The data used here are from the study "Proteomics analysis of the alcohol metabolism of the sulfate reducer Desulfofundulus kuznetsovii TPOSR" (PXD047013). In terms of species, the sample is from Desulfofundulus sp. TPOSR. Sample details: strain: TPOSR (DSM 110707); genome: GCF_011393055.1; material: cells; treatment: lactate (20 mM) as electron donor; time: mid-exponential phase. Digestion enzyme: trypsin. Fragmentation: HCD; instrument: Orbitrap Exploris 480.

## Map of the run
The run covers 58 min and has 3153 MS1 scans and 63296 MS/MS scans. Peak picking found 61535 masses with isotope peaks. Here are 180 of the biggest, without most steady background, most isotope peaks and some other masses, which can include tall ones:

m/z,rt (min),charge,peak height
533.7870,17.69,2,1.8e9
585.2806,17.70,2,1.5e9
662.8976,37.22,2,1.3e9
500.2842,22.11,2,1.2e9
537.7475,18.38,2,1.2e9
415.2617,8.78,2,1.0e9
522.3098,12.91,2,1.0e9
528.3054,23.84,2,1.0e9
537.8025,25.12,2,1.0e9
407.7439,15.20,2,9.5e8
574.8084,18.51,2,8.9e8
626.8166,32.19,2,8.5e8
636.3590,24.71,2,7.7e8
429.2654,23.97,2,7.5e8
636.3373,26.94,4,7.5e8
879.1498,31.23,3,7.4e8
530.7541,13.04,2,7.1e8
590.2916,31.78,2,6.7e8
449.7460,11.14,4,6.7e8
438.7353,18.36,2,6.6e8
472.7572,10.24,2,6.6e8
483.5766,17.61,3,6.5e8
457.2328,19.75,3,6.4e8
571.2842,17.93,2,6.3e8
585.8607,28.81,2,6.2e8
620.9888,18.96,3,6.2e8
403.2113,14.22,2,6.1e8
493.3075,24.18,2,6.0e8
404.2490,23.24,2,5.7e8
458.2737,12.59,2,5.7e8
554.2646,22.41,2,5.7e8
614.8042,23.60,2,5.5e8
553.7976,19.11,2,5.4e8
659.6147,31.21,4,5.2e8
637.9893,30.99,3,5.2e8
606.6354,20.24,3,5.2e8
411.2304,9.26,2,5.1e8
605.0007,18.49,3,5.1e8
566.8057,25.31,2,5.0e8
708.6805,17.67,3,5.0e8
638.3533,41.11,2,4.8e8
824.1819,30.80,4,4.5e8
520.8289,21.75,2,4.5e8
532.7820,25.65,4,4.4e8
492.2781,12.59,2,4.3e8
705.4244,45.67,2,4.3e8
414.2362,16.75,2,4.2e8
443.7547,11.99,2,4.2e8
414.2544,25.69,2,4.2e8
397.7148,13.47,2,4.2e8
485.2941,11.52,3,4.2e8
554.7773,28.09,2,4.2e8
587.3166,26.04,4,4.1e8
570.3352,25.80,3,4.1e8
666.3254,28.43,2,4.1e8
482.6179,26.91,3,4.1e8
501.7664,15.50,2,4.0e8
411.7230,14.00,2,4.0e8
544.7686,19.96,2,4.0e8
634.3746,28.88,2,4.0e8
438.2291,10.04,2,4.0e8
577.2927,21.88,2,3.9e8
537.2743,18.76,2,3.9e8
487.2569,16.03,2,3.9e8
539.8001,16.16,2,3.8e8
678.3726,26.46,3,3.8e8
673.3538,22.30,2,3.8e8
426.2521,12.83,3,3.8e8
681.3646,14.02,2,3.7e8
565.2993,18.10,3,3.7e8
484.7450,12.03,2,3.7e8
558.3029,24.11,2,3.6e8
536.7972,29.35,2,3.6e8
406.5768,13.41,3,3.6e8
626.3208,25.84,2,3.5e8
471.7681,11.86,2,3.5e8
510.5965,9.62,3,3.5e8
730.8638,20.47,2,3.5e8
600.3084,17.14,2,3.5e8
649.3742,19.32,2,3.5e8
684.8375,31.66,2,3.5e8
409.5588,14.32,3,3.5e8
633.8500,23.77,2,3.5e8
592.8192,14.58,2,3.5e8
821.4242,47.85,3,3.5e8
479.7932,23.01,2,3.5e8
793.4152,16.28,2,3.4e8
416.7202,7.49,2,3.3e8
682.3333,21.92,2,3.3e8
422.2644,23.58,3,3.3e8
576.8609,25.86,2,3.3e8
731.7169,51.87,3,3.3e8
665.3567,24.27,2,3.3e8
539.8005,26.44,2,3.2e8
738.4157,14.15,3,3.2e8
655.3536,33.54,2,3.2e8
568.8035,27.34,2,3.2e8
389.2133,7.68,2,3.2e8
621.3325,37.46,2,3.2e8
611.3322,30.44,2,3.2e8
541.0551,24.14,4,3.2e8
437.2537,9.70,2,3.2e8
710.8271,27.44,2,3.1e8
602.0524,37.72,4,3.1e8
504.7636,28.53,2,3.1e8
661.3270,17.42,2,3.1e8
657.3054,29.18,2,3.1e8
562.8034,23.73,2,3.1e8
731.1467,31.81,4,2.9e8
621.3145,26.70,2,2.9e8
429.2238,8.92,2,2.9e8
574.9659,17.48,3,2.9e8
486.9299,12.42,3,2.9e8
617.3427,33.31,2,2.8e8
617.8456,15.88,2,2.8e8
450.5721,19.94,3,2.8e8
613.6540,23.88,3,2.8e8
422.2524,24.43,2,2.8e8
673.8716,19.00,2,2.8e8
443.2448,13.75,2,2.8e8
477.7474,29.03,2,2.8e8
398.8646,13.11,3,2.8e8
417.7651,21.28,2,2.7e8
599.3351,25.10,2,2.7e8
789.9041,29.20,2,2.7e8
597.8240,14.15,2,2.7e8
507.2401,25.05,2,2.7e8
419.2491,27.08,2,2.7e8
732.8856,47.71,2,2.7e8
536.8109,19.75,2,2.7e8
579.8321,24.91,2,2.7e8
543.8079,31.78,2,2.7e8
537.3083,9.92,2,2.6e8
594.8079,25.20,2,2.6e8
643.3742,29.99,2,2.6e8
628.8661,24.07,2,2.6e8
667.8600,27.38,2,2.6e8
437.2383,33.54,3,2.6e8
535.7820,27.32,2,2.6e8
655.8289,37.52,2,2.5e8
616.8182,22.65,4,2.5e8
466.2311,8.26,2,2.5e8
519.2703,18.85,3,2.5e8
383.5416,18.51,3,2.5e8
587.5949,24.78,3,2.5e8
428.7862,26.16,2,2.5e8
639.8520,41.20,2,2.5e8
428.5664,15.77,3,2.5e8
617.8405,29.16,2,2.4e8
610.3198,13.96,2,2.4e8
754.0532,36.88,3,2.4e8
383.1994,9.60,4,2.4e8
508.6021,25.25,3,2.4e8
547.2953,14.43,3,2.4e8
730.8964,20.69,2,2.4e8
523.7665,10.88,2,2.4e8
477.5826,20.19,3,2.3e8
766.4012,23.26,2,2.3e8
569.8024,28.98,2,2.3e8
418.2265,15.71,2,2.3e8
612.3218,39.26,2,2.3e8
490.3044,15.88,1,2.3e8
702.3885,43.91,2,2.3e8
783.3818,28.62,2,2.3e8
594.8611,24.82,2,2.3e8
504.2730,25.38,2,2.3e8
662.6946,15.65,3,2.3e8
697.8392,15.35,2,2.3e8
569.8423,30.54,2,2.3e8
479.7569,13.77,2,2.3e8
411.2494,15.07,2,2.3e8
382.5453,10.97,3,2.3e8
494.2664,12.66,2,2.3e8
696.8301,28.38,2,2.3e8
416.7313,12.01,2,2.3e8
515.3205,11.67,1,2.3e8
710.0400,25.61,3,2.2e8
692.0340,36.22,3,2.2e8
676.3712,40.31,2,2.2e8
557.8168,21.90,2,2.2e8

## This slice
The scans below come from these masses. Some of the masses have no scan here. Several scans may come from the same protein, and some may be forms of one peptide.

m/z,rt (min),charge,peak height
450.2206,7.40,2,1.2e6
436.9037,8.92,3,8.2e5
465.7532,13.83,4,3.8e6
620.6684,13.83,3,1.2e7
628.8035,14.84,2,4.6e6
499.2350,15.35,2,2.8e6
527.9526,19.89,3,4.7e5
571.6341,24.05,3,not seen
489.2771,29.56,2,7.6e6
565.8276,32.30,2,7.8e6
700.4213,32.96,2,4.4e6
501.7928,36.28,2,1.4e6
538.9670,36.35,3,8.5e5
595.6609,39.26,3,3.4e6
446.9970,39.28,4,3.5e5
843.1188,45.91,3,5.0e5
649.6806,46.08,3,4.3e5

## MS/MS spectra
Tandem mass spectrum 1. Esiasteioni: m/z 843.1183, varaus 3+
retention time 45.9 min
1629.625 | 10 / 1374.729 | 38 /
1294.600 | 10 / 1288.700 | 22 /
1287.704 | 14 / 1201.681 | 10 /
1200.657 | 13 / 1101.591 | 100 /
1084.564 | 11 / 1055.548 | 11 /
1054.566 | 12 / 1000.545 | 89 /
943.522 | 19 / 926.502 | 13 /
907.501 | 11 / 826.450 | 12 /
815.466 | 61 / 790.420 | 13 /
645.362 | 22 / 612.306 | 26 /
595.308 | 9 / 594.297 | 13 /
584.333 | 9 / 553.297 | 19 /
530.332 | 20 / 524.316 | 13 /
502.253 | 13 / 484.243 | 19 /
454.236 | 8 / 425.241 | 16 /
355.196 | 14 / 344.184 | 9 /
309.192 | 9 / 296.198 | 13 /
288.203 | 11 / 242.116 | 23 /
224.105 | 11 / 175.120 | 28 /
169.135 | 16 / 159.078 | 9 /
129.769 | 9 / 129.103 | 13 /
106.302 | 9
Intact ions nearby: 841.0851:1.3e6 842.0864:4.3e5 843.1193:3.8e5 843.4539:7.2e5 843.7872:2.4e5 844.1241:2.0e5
Peptide: GTTLEGAPVVEVSSVTGQGLDELLR
Assignment confidence: 0.99
What each peak is: 175.120 y1, 288.203 y2, 530.332 y4, 645.362 y5, 815.466 y7, 943.522 y8, 1000.545 y9, 1101.591 y10, 1200.657 y11, 1287.704 y12, 1374.729 y13, 159.078 b2, 502.253 b5, 926.502 y8-17, 1084.564 y10-17, 242.116 b3-18, 355.196 b4-18, 484.243 b5-18, 612.306 b7-18, 907.501 b10-18, 296.198 internal PVV, 344.184 internal TLE, 425.241 internal PVVE, 1288.700 y12 isotope

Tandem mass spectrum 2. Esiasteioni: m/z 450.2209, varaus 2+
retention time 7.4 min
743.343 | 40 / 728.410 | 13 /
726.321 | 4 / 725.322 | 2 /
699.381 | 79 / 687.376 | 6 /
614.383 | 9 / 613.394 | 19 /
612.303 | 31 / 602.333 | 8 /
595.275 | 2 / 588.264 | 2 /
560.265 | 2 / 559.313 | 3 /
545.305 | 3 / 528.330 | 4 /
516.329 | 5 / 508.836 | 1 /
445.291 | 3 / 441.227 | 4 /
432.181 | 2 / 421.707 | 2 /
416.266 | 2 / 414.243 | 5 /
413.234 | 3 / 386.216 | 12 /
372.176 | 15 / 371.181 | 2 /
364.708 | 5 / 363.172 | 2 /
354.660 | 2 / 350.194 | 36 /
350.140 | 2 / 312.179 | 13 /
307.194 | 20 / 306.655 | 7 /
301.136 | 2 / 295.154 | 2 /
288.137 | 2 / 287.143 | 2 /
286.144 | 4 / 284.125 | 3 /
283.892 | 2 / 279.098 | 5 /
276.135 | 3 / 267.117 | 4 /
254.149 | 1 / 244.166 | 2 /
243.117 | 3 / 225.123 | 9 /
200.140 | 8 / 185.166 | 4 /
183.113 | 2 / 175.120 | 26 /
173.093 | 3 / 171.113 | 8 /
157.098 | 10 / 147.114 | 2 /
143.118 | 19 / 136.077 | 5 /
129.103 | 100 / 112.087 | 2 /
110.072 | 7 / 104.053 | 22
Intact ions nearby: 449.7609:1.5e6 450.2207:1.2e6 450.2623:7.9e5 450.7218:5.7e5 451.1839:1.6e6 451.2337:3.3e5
Peptide: GVMYHHR
Assignment confidence: 0.95
What each peak is: 175.120 y1, 312.179 y2, 612.303 y4, 306.655 y4(2+), 743.343 y5, 372.176 y5(2+), 421.707 y6(2+), 157.098 b2, 288.137 b3, 588.264 b5, 725.322 b6, 295.154 y2-17, 595.275 y4-17, 726.321 y5-17, 129.103 a2, 560.265 a5, 104.053 immonium M, 110.072 immonium H, 112.087 immonium R-17, 136.077 immonium Y

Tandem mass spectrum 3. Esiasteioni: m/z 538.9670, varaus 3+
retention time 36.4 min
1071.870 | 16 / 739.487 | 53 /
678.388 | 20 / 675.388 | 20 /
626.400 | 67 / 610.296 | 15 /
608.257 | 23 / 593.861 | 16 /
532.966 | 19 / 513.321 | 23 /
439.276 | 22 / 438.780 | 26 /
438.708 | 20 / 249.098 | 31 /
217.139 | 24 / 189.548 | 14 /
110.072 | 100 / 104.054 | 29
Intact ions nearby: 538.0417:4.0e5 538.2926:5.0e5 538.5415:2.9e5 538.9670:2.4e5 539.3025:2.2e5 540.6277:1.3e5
Peptide: EHMDIIHLLQIPR
Assignment confidence: 0.90
What each peak is: 513.321 y4, 626.400 y5, 739.487 y6, 438.780 y7(2+), 438.708 b7(2+), 249.098 b2-18, 608.257 b5-18, 532.966 p-18(3+), 104.054 immonium M, 110.072 immonium H

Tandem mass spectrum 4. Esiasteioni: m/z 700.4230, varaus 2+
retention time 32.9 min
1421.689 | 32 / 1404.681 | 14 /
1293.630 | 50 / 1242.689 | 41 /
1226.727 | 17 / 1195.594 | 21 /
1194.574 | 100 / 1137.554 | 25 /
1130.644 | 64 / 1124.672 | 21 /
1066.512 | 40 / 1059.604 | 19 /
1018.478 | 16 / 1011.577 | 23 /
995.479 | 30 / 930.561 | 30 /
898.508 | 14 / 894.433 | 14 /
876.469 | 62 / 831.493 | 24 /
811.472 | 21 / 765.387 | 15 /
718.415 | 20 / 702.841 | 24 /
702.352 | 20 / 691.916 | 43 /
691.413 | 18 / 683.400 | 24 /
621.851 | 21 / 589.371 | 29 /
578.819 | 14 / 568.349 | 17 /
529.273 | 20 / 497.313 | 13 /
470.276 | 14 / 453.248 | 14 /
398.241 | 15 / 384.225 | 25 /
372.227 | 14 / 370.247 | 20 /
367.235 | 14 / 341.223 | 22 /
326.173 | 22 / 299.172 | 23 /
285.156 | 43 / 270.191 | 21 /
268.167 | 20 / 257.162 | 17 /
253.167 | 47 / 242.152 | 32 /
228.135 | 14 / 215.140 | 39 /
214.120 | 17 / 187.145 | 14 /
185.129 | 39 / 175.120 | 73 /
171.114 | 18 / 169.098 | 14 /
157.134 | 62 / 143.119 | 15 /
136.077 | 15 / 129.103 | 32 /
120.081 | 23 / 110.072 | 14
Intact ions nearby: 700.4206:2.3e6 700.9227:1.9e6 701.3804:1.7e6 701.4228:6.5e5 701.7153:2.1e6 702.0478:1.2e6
Peptide: LRAEVIESLLTR
Assignment confidence: 0.99
What each peak is: 175.120 y1, 589.371 y5, 718.415 y6, 831.493 y7, 930.561 y8, 1059.604 y9, 1130.644 y10, 270.191 b2, 341.223 b3, 470.276 b4, 811.472 b7, 898.508 b8, 1011.577 b9, 1124.672 b10, 372.227 y3-17, 253.167 b2-17, 453.248 b4-17, 691.413 p-18(2+), 691.916 p-17(2+)
Apparently also in the isolation window: LAGGVAVIQVGAATETEMKEK, charge 3, m/z 701.38; its peaks: 185.129 b2, 242.152 b3, 299.172 b4, 398.241 b5, 568.349 b7, 765.387 y6, 894.433 y7, 995.479 y8, 1066.512 y9, 1137.554 y10, 1194.574 y11

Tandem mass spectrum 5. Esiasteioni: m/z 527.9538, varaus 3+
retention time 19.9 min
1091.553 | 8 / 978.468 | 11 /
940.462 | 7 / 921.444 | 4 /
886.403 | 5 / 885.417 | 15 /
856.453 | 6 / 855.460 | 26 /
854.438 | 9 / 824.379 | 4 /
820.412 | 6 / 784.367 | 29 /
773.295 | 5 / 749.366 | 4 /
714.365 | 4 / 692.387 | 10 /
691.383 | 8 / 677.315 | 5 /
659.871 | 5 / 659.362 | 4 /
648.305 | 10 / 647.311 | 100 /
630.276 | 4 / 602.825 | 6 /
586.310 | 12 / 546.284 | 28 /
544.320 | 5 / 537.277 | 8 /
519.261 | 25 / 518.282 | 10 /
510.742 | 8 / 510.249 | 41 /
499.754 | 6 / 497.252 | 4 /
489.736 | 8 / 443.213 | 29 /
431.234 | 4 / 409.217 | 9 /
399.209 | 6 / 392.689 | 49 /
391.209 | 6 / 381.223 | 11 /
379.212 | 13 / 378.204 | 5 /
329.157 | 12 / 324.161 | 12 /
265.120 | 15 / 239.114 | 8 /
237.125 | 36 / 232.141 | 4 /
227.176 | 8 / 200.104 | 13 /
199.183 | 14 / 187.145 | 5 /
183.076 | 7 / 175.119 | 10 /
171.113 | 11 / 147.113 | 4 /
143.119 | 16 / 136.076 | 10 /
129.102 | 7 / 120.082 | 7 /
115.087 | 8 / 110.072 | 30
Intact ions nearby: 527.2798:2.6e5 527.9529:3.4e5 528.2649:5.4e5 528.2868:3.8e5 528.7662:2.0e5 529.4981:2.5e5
Peptide: TYLIIGTAGHVDHGK
Assignment confidence: 0.99
What each peak is: 147.113 y1, 749.366 y7, 820.412 y8, 921.444 y9, 978.468 y10, 489.736 y10(2+), 1091.553 y11, 546.284 y11(2+), 602.825 y12(2+), 659.362 y13(2+), 265.120 b2, 378.204 b3, 129.102 y1-18, 324.161 y3-17, 537.277 y5-18, 237.125 a2, 110.072 immonium H, 136.076 immonium Y

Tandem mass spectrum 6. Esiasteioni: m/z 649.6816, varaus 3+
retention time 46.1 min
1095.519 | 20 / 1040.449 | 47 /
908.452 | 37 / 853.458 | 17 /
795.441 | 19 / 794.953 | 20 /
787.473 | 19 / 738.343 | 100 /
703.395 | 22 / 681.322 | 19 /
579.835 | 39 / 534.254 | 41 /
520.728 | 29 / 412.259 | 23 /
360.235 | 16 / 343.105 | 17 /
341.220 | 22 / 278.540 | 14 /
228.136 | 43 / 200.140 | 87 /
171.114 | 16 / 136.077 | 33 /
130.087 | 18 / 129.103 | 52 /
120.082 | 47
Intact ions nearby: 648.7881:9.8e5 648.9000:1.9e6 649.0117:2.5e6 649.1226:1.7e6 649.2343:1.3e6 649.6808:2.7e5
Peptide: NIIALGTGIADGLGFGDNTK
Assignment confidence: 0.90
What each peak is: 534.254 y5, 681.322 y6, 738.343 y7, 908.452 y9, 228.136 b2, 341.220 b3, 412.259 b4, 129.103 y1-18, 130.087 y1-17, 200.140 a2, 171.114 internal LG, 120.082 immonium F

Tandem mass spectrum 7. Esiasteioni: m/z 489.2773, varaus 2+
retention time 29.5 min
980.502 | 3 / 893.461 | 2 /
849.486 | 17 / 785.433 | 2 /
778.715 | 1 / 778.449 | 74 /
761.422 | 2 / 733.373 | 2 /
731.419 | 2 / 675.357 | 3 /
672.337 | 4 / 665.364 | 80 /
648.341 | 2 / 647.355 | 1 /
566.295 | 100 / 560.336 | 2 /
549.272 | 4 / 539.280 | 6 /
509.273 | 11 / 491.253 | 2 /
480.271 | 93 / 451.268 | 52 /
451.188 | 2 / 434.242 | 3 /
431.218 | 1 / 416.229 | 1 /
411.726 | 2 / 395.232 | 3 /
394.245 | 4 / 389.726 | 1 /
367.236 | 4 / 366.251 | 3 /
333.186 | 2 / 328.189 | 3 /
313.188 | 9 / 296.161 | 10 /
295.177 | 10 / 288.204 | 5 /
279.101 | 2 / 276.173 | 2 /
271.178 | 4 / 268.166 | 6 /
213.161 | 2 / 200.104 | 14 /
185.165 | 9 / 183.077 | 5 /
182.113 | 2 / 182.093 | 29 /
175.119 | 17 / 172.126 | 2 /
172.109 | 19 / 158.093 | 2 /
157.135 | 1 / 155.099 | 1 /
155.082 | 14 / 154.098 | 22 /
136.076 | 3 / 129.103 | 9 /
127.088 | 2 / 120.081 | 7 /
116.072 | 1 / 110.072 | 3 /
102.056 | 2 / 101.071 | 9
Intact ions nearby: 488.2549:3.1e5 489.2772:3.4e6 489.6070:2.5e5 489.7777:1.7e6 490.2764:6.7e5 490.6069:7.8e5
Peptide: QALVDYLR
Assignment confidence: 0.99
What each peak is: 175.119 y1, 288.204 y2, 451.268 y3, 566.295 y4, 665.364 y5, 333.186 y5(2+), 778.449 y6, 389.726 y6(2+), 849.486 y7, 200.104 b2, 313.188 b3, 158.093 y1-17, 271.178 y2-17, 434.242 y3-17, 549.272 y4-17, 647.355 y5-18, 648.341 y5-17, 761.422 y6-17, 182.093 b2-18, 183.077 b2-17, 295.177 b3-18, 296.161 b3-17, 394.245 b4-18, 395.232 b4-17, 509.273 b5-18, 672.337 b6-18, 101.071 a1, 172.109 a2, 480.271 p-18(2+), 185.165 internal LV-28, 213.161 internal LV, 279.101 internal DY, 328.189 internal LVD, 491.253 internal LVDY, 136.076 immonium Y

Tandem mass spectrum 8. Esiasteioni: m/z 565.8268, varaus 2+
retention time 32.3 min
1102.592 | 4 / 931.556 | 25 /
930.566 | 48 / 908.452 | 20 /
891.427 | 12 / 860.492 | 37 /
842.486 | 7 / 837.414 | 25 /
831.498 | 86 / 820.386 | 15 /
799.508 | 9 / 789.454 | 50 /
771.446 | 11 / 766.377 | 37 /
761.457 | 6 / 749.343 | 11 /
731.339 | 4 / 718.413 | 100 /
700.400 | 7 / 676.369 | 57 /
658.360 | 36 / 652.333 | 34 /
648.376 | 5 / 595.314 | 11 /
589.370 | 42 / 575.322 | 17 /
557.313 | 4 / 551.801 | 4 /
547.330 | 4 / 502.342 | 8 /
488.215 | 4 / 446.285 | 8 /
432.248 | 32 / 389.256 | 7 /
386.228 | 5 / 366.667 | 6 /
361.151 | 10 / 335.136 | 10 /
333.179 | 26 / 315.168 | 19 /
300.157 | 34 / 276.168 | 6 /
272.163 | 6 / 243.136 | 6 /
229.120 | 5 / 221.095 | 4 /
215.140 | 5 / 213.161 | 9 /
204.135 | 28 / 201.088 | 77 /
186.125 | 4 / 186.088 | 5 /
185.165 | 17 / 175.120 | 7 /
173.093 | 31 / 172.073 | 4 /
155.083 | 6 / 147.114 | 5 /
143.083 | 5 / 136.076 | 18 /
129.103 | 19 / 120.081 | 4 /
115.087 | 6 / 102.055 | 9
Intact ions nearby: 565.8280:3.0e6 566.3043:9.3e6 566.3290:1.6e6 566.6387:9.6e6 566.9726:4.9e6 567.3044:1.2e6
Compared with scan 4, this peptide measures about 269.19 Da lighter. The peaks in common include that scan's y1, y5, y6, y7 and y8. Moved by the same mass: scan 4's b4 to 201.088 (b2 here).
Peptide: AEVIESLLTR
Assignment confidence: 0.99
What each peak is: 175.120 y1, 276.168 y2, 389.256 y3, 502.342 y4, 589.370 y5, 718.413 y6, 831.498 y7, 930.566 y8, 201.088 b2, 300.157 b3, 700.400 y6-18, 173.093 a2, 272.163 a3, 557.313 p-17(2+), 102.055 immonium E
Apparently also in the isolation window: KGFLETLAANGYVEGK, charge 3, m/z 566.30; its peaks: 147.114 y1, 186.125 b2, 204.135 y2, 333.179 y3, 432.248 y4, 575.322 b5, 595.314 y5, 652.333 y6, 676.369 b6, 766.377 y7, 789.454 b7, 837.414 y8, 860.492 b8, 908.452 y9, 1102.592 b11

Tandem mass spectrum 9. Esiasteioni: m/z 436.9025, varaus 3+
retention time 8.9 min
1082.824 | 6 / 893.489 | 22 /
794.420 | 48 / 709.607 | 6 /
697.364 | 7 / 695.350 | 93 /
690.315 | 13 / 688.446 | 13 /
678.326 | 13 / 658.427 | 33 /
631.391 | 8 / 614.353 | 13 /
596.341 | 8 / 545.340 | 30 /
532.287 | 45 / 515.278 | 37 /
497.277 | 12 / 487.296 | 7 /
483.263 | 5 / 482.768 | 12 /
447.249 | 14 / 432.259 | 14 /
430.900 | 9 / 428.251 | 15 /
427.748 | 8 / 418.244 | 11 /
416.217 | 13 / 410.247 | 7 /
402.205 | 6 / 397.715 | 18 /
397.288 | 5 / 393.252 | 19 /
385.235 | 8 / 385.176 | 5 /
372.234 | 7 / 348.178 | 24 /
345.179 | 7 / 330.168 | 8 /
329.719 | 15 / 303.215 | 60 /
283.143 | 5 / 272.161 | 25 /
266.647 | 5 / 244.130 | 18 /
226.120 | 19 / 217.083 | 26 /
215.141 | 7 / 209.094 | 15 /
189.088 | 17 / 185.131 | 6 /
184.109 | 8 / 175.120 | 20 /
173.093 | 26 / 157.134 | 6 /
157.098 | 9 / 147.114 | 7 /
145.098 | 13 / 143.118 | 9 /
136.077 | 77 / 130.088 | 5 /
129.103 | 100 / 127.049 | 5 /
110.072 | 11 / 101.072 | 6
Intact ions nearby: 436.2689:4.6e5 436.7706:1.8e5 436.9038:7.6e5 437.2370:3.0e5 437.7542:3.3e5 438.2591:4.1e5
Peptide: DKTAVVYNDKR
Assignment confidence: 0.99
What each peak is: 175.120 y1, 303.215 y2, 418.244 y3, 532.287 y4, 266.647 y4(2+), 695.350 y5, 348.178 y5(2+), 794.420 y6, 397.715 y6(2+), 893.489 y7, 447.249 y7(2+), 482.768 y8(2+), 244.130 b2, 345.179 b3, 173.093 b3(2+), 416.217 b4, 614.353 b6, 678.326 y5-17, 226.120 b2-18, 497.277 b5-18, 596.341 b6-18, 430.900 p-18(3+), 272.161 internal TAV, 136.077 immonium Y

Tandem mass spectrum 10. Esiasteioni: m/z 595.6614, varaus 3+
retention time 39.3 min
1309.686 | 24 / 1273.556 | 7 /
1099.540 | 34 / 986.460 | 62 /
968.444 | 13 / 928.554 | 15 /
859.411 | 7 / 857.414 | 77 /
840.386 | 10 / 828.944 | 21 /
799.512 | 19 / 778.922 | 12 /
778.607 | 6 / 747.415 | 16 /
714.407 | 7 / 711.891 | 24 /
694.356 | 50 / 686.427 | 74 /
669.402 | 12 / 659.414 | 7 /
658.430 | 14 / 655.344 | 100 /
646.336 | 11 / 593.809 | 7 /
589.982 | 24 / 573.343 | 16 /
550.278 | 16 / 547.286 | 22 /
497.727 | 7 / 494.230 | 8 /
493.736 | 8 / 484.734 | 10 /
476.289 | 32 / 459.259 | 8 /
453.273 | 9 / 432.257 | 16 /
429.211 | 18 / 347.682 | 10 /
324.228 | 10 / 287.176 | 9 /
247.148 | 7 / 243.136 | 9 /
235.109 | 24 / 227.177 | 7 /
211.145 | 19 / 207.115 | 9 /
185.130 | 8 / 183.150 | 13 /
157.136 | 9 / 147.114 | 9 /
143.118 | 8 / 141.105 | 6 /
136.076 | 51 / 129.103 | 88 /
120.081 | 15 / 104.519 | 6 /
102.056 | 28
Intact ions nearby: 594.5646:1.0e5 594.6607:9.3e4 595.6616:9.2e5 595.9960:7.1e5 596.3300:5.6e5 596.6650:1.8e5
Peptide: KYALPLLEYFDREK
Assignment confidence: 0.99
What each peak is: 147.114 y1, 432.257 y3, 547.286 y4, 694.356 y5, 347.682 y5(2+), 857.414 y6, 429.211 y6(2+), 986.460 y7, 493.736 y7(2+), 1099.540 y8, 550.278 y8(2+), 1309.686 y10, 655.344 y10(2+), 711.891 y11(2+), 747.415 y12(2+), 828.944 y13(2+), 476.289 b4, 573.343 b5, 287.176 b5(2+), 686.427 b6, 799.512 b7, 928.554 b8, 129.103 y1-18, 840.386 y6-17, 968.444 y7-18, 484.734 y7-18(2+), 646.336 y10-18(2+), 459.259 b4-17, 669.402 b6-17, 658.430 a6, 589.982 p-17(3+), 157.136 internal AL-28, 183.150 internal LP-28, 185.130 internal AL, 207.115 internal YA-28, 211.145 internal LP, 227.177 internal LL, 235.109 internal YA, 243.136 internal LE, 324.228 internal LPL, 453.273 internal PLLE, 102.056 immonium E, 120.081 immonium F, 136.076 immonium Y

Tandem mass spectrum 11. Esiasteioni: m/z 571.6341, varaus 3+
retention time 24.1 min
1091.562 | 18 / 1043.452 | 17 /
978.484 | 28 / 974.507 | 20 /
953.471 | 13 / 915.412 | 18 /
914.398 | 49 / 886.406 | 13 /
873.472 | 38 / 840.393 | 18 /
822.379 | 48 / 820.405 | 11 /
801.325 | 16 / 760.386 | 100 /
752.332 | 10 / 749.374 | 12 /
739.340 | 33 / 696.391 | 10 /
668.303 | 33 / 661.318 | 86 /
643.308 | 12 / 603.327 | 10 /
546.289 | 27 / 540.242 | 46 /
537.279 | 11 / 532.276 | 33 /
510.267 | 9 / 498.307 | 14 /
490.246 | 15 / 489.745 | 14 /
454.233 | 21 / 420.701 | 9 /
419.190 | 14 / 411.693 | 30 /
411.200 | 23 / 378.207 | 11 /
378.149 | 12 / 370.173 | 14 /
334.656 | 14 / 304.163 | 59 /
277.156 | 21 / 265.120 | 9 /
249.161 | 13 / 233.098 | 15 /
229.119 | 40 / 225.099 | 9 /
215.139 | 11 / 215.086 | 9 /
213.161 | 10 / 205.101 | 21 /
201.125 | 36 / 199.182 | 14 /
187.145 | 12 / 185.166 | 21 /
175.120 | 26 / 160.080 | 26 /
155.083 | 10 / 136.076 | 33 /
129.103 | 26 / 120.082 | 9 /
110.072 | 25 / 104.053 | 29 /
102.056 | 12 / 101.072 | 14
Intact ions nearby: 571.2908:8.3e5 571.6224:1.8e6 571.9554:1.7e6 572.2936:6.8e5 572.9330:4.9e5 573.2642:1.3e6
Compared with scan 5, this peptide measures about 131.04 Da heavier. Shared peaks include scan 5's y7, y8, y10, y10(2+), y11 and y11(2+).
Peptide: MTYLIIGTAGHVDHGK
Assignment confidence: 0.90
What each peak is: 749.374 y7, 820.405 y8, 978.484 y10, 489.745 y10(2+), 1091.562 y11, 546.289 y11(2+), 233.098 b2, 129.103 y1-18, 537.279 y5-18, 215.086 b2-18, 378.149 b3-18, 205.101 a2, 104.053 immonium M, 110.072 immonium H, 136.076 immonium Y, 490.246 y10(2+) isotope
Apparently also in the isolation window: HSSVEQATLVEIDER, charge 3, m/z 571.62; its peaks: 175.120 y1, 225.099 b2, 304.163 y2, 411.200 b4, 419.190 y3, 532.276 y4, 540.242 b5, 661.318 y5, 668.303 b6, 739.340 b7, 760.386 y6, 840.393 b8, 873.472 y7, 953.471 b9

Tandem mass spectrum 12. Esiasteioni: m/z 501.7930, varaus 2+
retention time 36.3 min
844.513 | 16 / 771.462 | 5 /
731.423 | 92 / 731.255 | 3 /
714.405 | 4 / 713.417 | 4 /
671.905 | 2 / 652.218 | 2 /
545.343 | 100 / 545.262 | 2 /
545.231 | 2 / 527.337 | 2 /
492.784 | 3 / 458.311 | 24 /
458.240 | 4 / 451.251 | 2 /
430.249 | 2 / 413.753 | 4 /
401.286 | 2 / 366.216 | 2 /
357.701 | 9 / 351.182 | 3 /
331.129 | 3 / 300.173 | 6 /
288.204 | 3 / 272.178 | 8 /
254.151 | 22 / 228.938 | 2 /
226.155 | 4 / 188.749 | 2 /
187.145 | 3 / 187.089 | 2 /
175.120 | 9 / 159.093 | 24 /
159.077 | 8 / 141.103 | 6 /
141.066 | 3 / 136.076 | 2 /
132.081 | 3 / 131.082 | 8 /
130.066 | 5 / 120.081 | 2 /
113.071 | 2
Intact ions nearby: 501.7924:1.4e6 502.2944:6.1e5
Peptide: GTLWSGILR
Assignment confidence: 0.99
What each peak is: 175.120 y1, 288.204 y2, 401.286 y3, 458.311 y4, 545.343 y5, 731.423 y6, 366.216 y6(2+), 844.513 y7, 159.077 b2, 458.240 b4, 527.337 y5-18, 713.417 y6-18, 714.405 y6-17, 357.701 y6-17(2+), 413.753 y7-18(2+), 141.066 b2-18, 254.151 b3-18, 131.082 a2, 430.249 a4, 492.784 p-18(2+), 272.178 internal LW-28, 300.173 internal LW, 159.093 immonium W

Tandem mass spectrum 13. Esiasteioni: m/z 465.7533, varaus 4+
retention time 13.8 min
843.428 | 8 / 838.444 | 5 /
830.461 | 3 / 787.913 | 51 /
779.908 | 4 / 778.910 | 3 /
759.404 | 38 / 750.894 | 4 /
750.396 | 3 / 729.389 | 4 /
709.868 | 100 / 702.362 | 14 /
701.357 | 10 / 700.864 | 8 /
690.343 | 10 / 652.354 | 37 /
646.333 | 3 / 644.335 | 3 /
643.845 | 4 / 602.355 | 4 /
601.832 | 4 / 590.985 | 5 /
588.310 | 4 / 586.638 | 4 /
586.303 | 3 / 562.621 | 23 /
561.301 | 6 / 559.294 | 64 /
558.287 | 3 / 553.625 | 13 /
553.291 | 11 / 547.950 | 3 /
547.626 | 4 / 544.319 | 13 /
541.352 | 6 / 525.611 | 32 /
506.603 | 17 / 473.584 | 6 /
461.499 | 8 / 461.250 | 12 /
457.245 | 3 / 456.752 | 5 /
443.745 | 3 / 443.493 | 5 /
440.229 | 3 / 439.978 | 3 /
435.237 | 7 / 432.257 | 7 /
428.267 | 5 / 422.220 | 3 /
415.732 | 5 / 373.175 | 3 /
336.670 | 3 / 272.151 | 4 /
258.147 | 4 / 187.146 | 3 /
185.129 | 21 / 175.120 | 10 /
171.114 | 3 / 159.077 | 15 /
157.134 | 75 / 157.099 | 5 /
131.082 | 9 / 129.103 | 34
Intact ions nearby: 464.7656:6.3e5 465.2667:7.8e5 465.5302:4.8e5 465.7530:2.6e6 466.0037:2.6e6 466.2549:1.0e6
Peptide: ALTGVDTDRLKEEKER
Assignment confidence: 0.99
What each peak is: 175.120 y1, 432.257 y3, 561.301 y4, 690.343 y5, 544.319 y8(2+), 601.832 y9(2+), 652.354 y10(2+), 435.237 y10(3+), 709.868 y11(2+), 473.584 y11(3+), 759.404 y12(2+), 506.603 y12(3+), 787.913 y13(2+), 525.611 y13(3+), 838.444 y14(2+), 559.294 y14(3+), 185.129 b2, 272.151 y4-18(2+), 336.670 y5-18(2+), 643.845 y10-17(2+), 700.864 y11-18(2+), 701.357 y11-17(2+), 750.396 y12-18(2+), 750.894 y12-17(2+), 157.134 a2, 461.250 p-18(4+), 461.499 p-17(4+), 129.103 internal GV-28, 131.082 internal TG-28, 157.099 internal GV, 159.077 internal TG, 258.147 internal KE, 373.175 internal TGVD

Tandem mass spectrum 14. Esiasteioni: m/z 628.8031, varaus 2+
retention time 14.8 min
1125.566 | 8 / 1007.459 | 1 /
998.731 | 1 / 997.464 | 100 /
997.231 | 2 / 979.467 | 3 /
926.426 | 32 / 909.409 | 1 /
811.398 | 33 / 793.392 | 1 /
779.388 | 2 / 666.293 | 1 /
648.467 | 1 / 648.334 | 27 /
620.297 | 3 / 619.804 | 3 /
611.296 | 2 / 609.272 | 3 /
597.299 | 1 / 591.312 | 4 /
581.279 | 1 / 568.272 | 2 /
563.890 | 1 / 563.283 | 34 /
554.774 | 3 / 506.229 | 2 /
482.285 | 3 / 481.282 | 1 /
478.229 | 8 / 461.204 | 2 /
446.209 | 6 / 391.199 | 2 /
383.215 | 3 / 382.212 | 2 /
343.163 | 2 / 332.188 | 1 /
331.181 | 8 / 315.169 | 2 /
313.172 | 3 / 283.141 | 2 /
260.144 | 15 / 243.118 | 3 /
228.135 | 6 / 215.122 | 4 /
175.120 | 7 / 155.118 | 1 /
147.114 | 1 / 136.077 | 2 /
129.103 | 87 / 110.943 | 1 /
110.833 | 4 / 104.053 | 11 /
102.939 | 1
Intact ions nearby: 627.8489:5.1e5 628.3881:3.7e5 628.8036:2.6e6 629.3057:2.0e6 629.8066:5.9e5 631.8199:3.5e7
Peptide: MKADYGLSSER
Assignment confidence: 0.99
What each peak is: 175.120 y1, 391.199 y3, 478.229 y4, 591.312 y5, 648.334 y6, 811.398 y7, 926.426 y8, 997.464 y9, 1125.566 y10, 563.283 y10(2+), 260.144 b2, 331.181 b3, 446.209 b4, 609.272 b5, 666.293 b6, 461.204 y4-17, 793.392 y7-18, 554.774 y10-17(2+), 243.118 b2-17, 313.172 b3-18, 581.279 a5, 619.804 p-18(2+), 315.169 internal KAD, 104.053 immonium M, 136.077 immonium Y

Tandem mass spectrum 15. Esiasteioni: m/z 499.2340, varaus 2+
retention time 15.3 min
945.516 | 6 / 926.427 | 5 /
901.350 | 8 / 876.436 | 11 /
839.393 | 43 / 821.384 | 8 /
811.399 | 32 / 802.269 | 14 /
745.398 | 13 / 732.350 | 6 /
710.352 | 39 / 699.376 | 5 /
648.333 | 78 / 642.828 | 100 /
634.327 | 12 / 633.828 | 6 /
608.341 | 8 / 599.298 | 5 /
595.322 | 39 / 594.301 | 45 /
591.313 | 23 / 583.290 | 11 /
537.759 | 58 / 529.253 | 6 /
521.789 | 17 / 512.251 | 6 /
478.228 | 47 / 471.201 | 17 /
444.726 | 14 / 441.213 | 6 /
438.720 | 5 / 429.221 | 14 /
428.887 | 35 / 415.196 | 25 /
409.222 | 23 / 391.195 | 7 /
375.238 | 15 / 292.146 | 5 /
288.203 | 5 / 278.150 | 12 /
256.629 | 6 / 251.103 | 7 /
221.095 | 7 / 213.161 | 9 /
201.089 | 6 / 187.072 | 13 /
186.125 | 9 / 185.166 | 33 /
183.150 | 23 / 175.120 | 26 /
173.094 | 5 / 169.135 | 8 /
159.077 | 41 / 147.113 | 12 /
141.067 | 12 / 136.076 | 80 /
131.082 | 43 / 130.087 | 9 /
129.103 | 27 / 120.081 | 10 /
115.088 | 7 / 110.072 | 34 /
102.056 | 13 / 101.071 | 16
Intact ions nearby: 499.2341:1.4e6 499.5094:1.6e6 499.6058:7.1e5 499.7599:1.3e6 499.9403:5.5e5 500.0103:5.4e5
Relative to scan 14, this peptide measures about 259.14 Da lighter. Shared peaks include that scan's y1, y3, y4, y5, y6, y7 and y8. Moved by the same mass: that scan's b4 to 187.072 (b2 here).
Peptide: ADYGLSSER
Assignment confidence: 0.99
What each peak is: 175.120 y1, 391.195 y3, 478.228 y4, 591.313 y5, 648.333 y6, 811.399 y7, 926.427 y8, 187.072 b2, 159.077 a2, 102.056 immonium E, 136.076 immonium Y
Apparently also in the isolation window: GKNDPAQQNPSIHTNFVK, charge 4, m/z 499.51; its peaks: 147.113 y1, 186.125 b2, 415.196 b4, 512.251 b5, 583.290 b6, 608.341 y5, 745.398 y6, 945.516 y8

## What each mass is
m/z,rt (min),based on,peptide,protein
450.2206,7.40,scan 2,GVMYHHR,Fatty-acyl-CoA synthase (A0A1M6K6N0)
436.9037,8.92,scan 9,DKTAVVYNDKR,Fatty-acyl-CoA synthase (A0A1M6K6N0)
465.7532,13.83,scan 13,ALTGVDTDRLKEEKER,Selenocysteine-specific elongation factor (A0A1M6J5V9)
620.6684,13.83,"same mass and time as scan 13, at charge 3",ALTGVDTDRLKEEKER,Selenocysteine-specific elongation factor (A0A1M6J5V9)
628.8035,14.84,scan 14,MKADYGLSSER,Homing endonuclease LAGLIDADG domain-containing protein (A0A1M6D2X2)
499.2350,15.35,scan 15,ADYGLSSER,Homing endonuclease LAGLIDADG domain-containing protein (A0A1M6D2X2)
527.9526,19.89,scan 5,TYLIIGTAGHVDHGK,Selenocysteine-specific elongation factor (A0A1M6J5V9)
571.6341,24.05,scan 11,MTYLIIGTAGHVDHGK,Selenocysteine-specific elongation factor (A0A1M6J5V9)
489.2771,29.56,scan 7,QALVDYLR,Selenocysteine-specific elongation factor (A0A1M6J5V9)
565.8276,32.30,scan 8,AEVIESLLTR,Selenocysteine-specific elongation factor (A0A1M6J5V9)
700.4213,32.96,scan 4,LRAEVIESLLTR,Selenocysteine-specific elongation factor (A0A1M6J5V9)
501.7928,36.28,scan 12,GTLWSGILR,Selenocysteine-specific elongation factor (A0A1M6J5V9)
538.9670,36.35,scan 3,EHMDIIHLLQIPR,Selenocysteine-specific elongation factor (A0A1M6J5V9)
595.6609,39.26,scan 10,KYALPLLEYFDREK,Selenocysteine-specific elongation factor (A0A1M6J5V9)
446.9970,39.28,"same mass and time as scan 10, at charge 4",KYALPLLEYFDREK,Selenocysteine-specific elongation factor (A0A1M6J5V9)
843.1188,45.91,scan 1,GTTLEGAPVVEVSSVTGQGLDELLR,Selenocysteine-specific elongation factor (A0A1M6J5V9)
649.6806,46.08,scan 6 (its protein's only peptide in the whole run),NIIALGTGIADGLGFGDNTK,gpsA (rests on one peptide)

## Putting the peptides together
- Scans 1, 3, 4, 5, 7, 8, 10, 11, 12 and 13: 10 peptides of Selenocysteine-specific elongation factor (SAMN02745219_02517, A0A1M6J5V9, Desulfofundulus thermosubterraneus). These scans cover residues 1-16, 22-37, 97-109, 138-162, 199-207, 363-374, 582-589 and 608-621 of its 642 residues.
- Scans 2 and 9: 2 peptides of Fatty-acyl-CoA synthase (SAMN02745219_02795, A0A1M6K6N0, Desulfofundulus thermosubterraneus). These scans cover residues 26-36 and 189-195 of its 536 residues.
- Scans 14 and 15: 2 peptides of Homing endonuclease LAGLIDADG domain-containing protein (SAMN02745219_00802, A0A1M6D2X2, Desulfofundulus thermosubterraneus). These scans cover residues 99-109 of its 151 residues.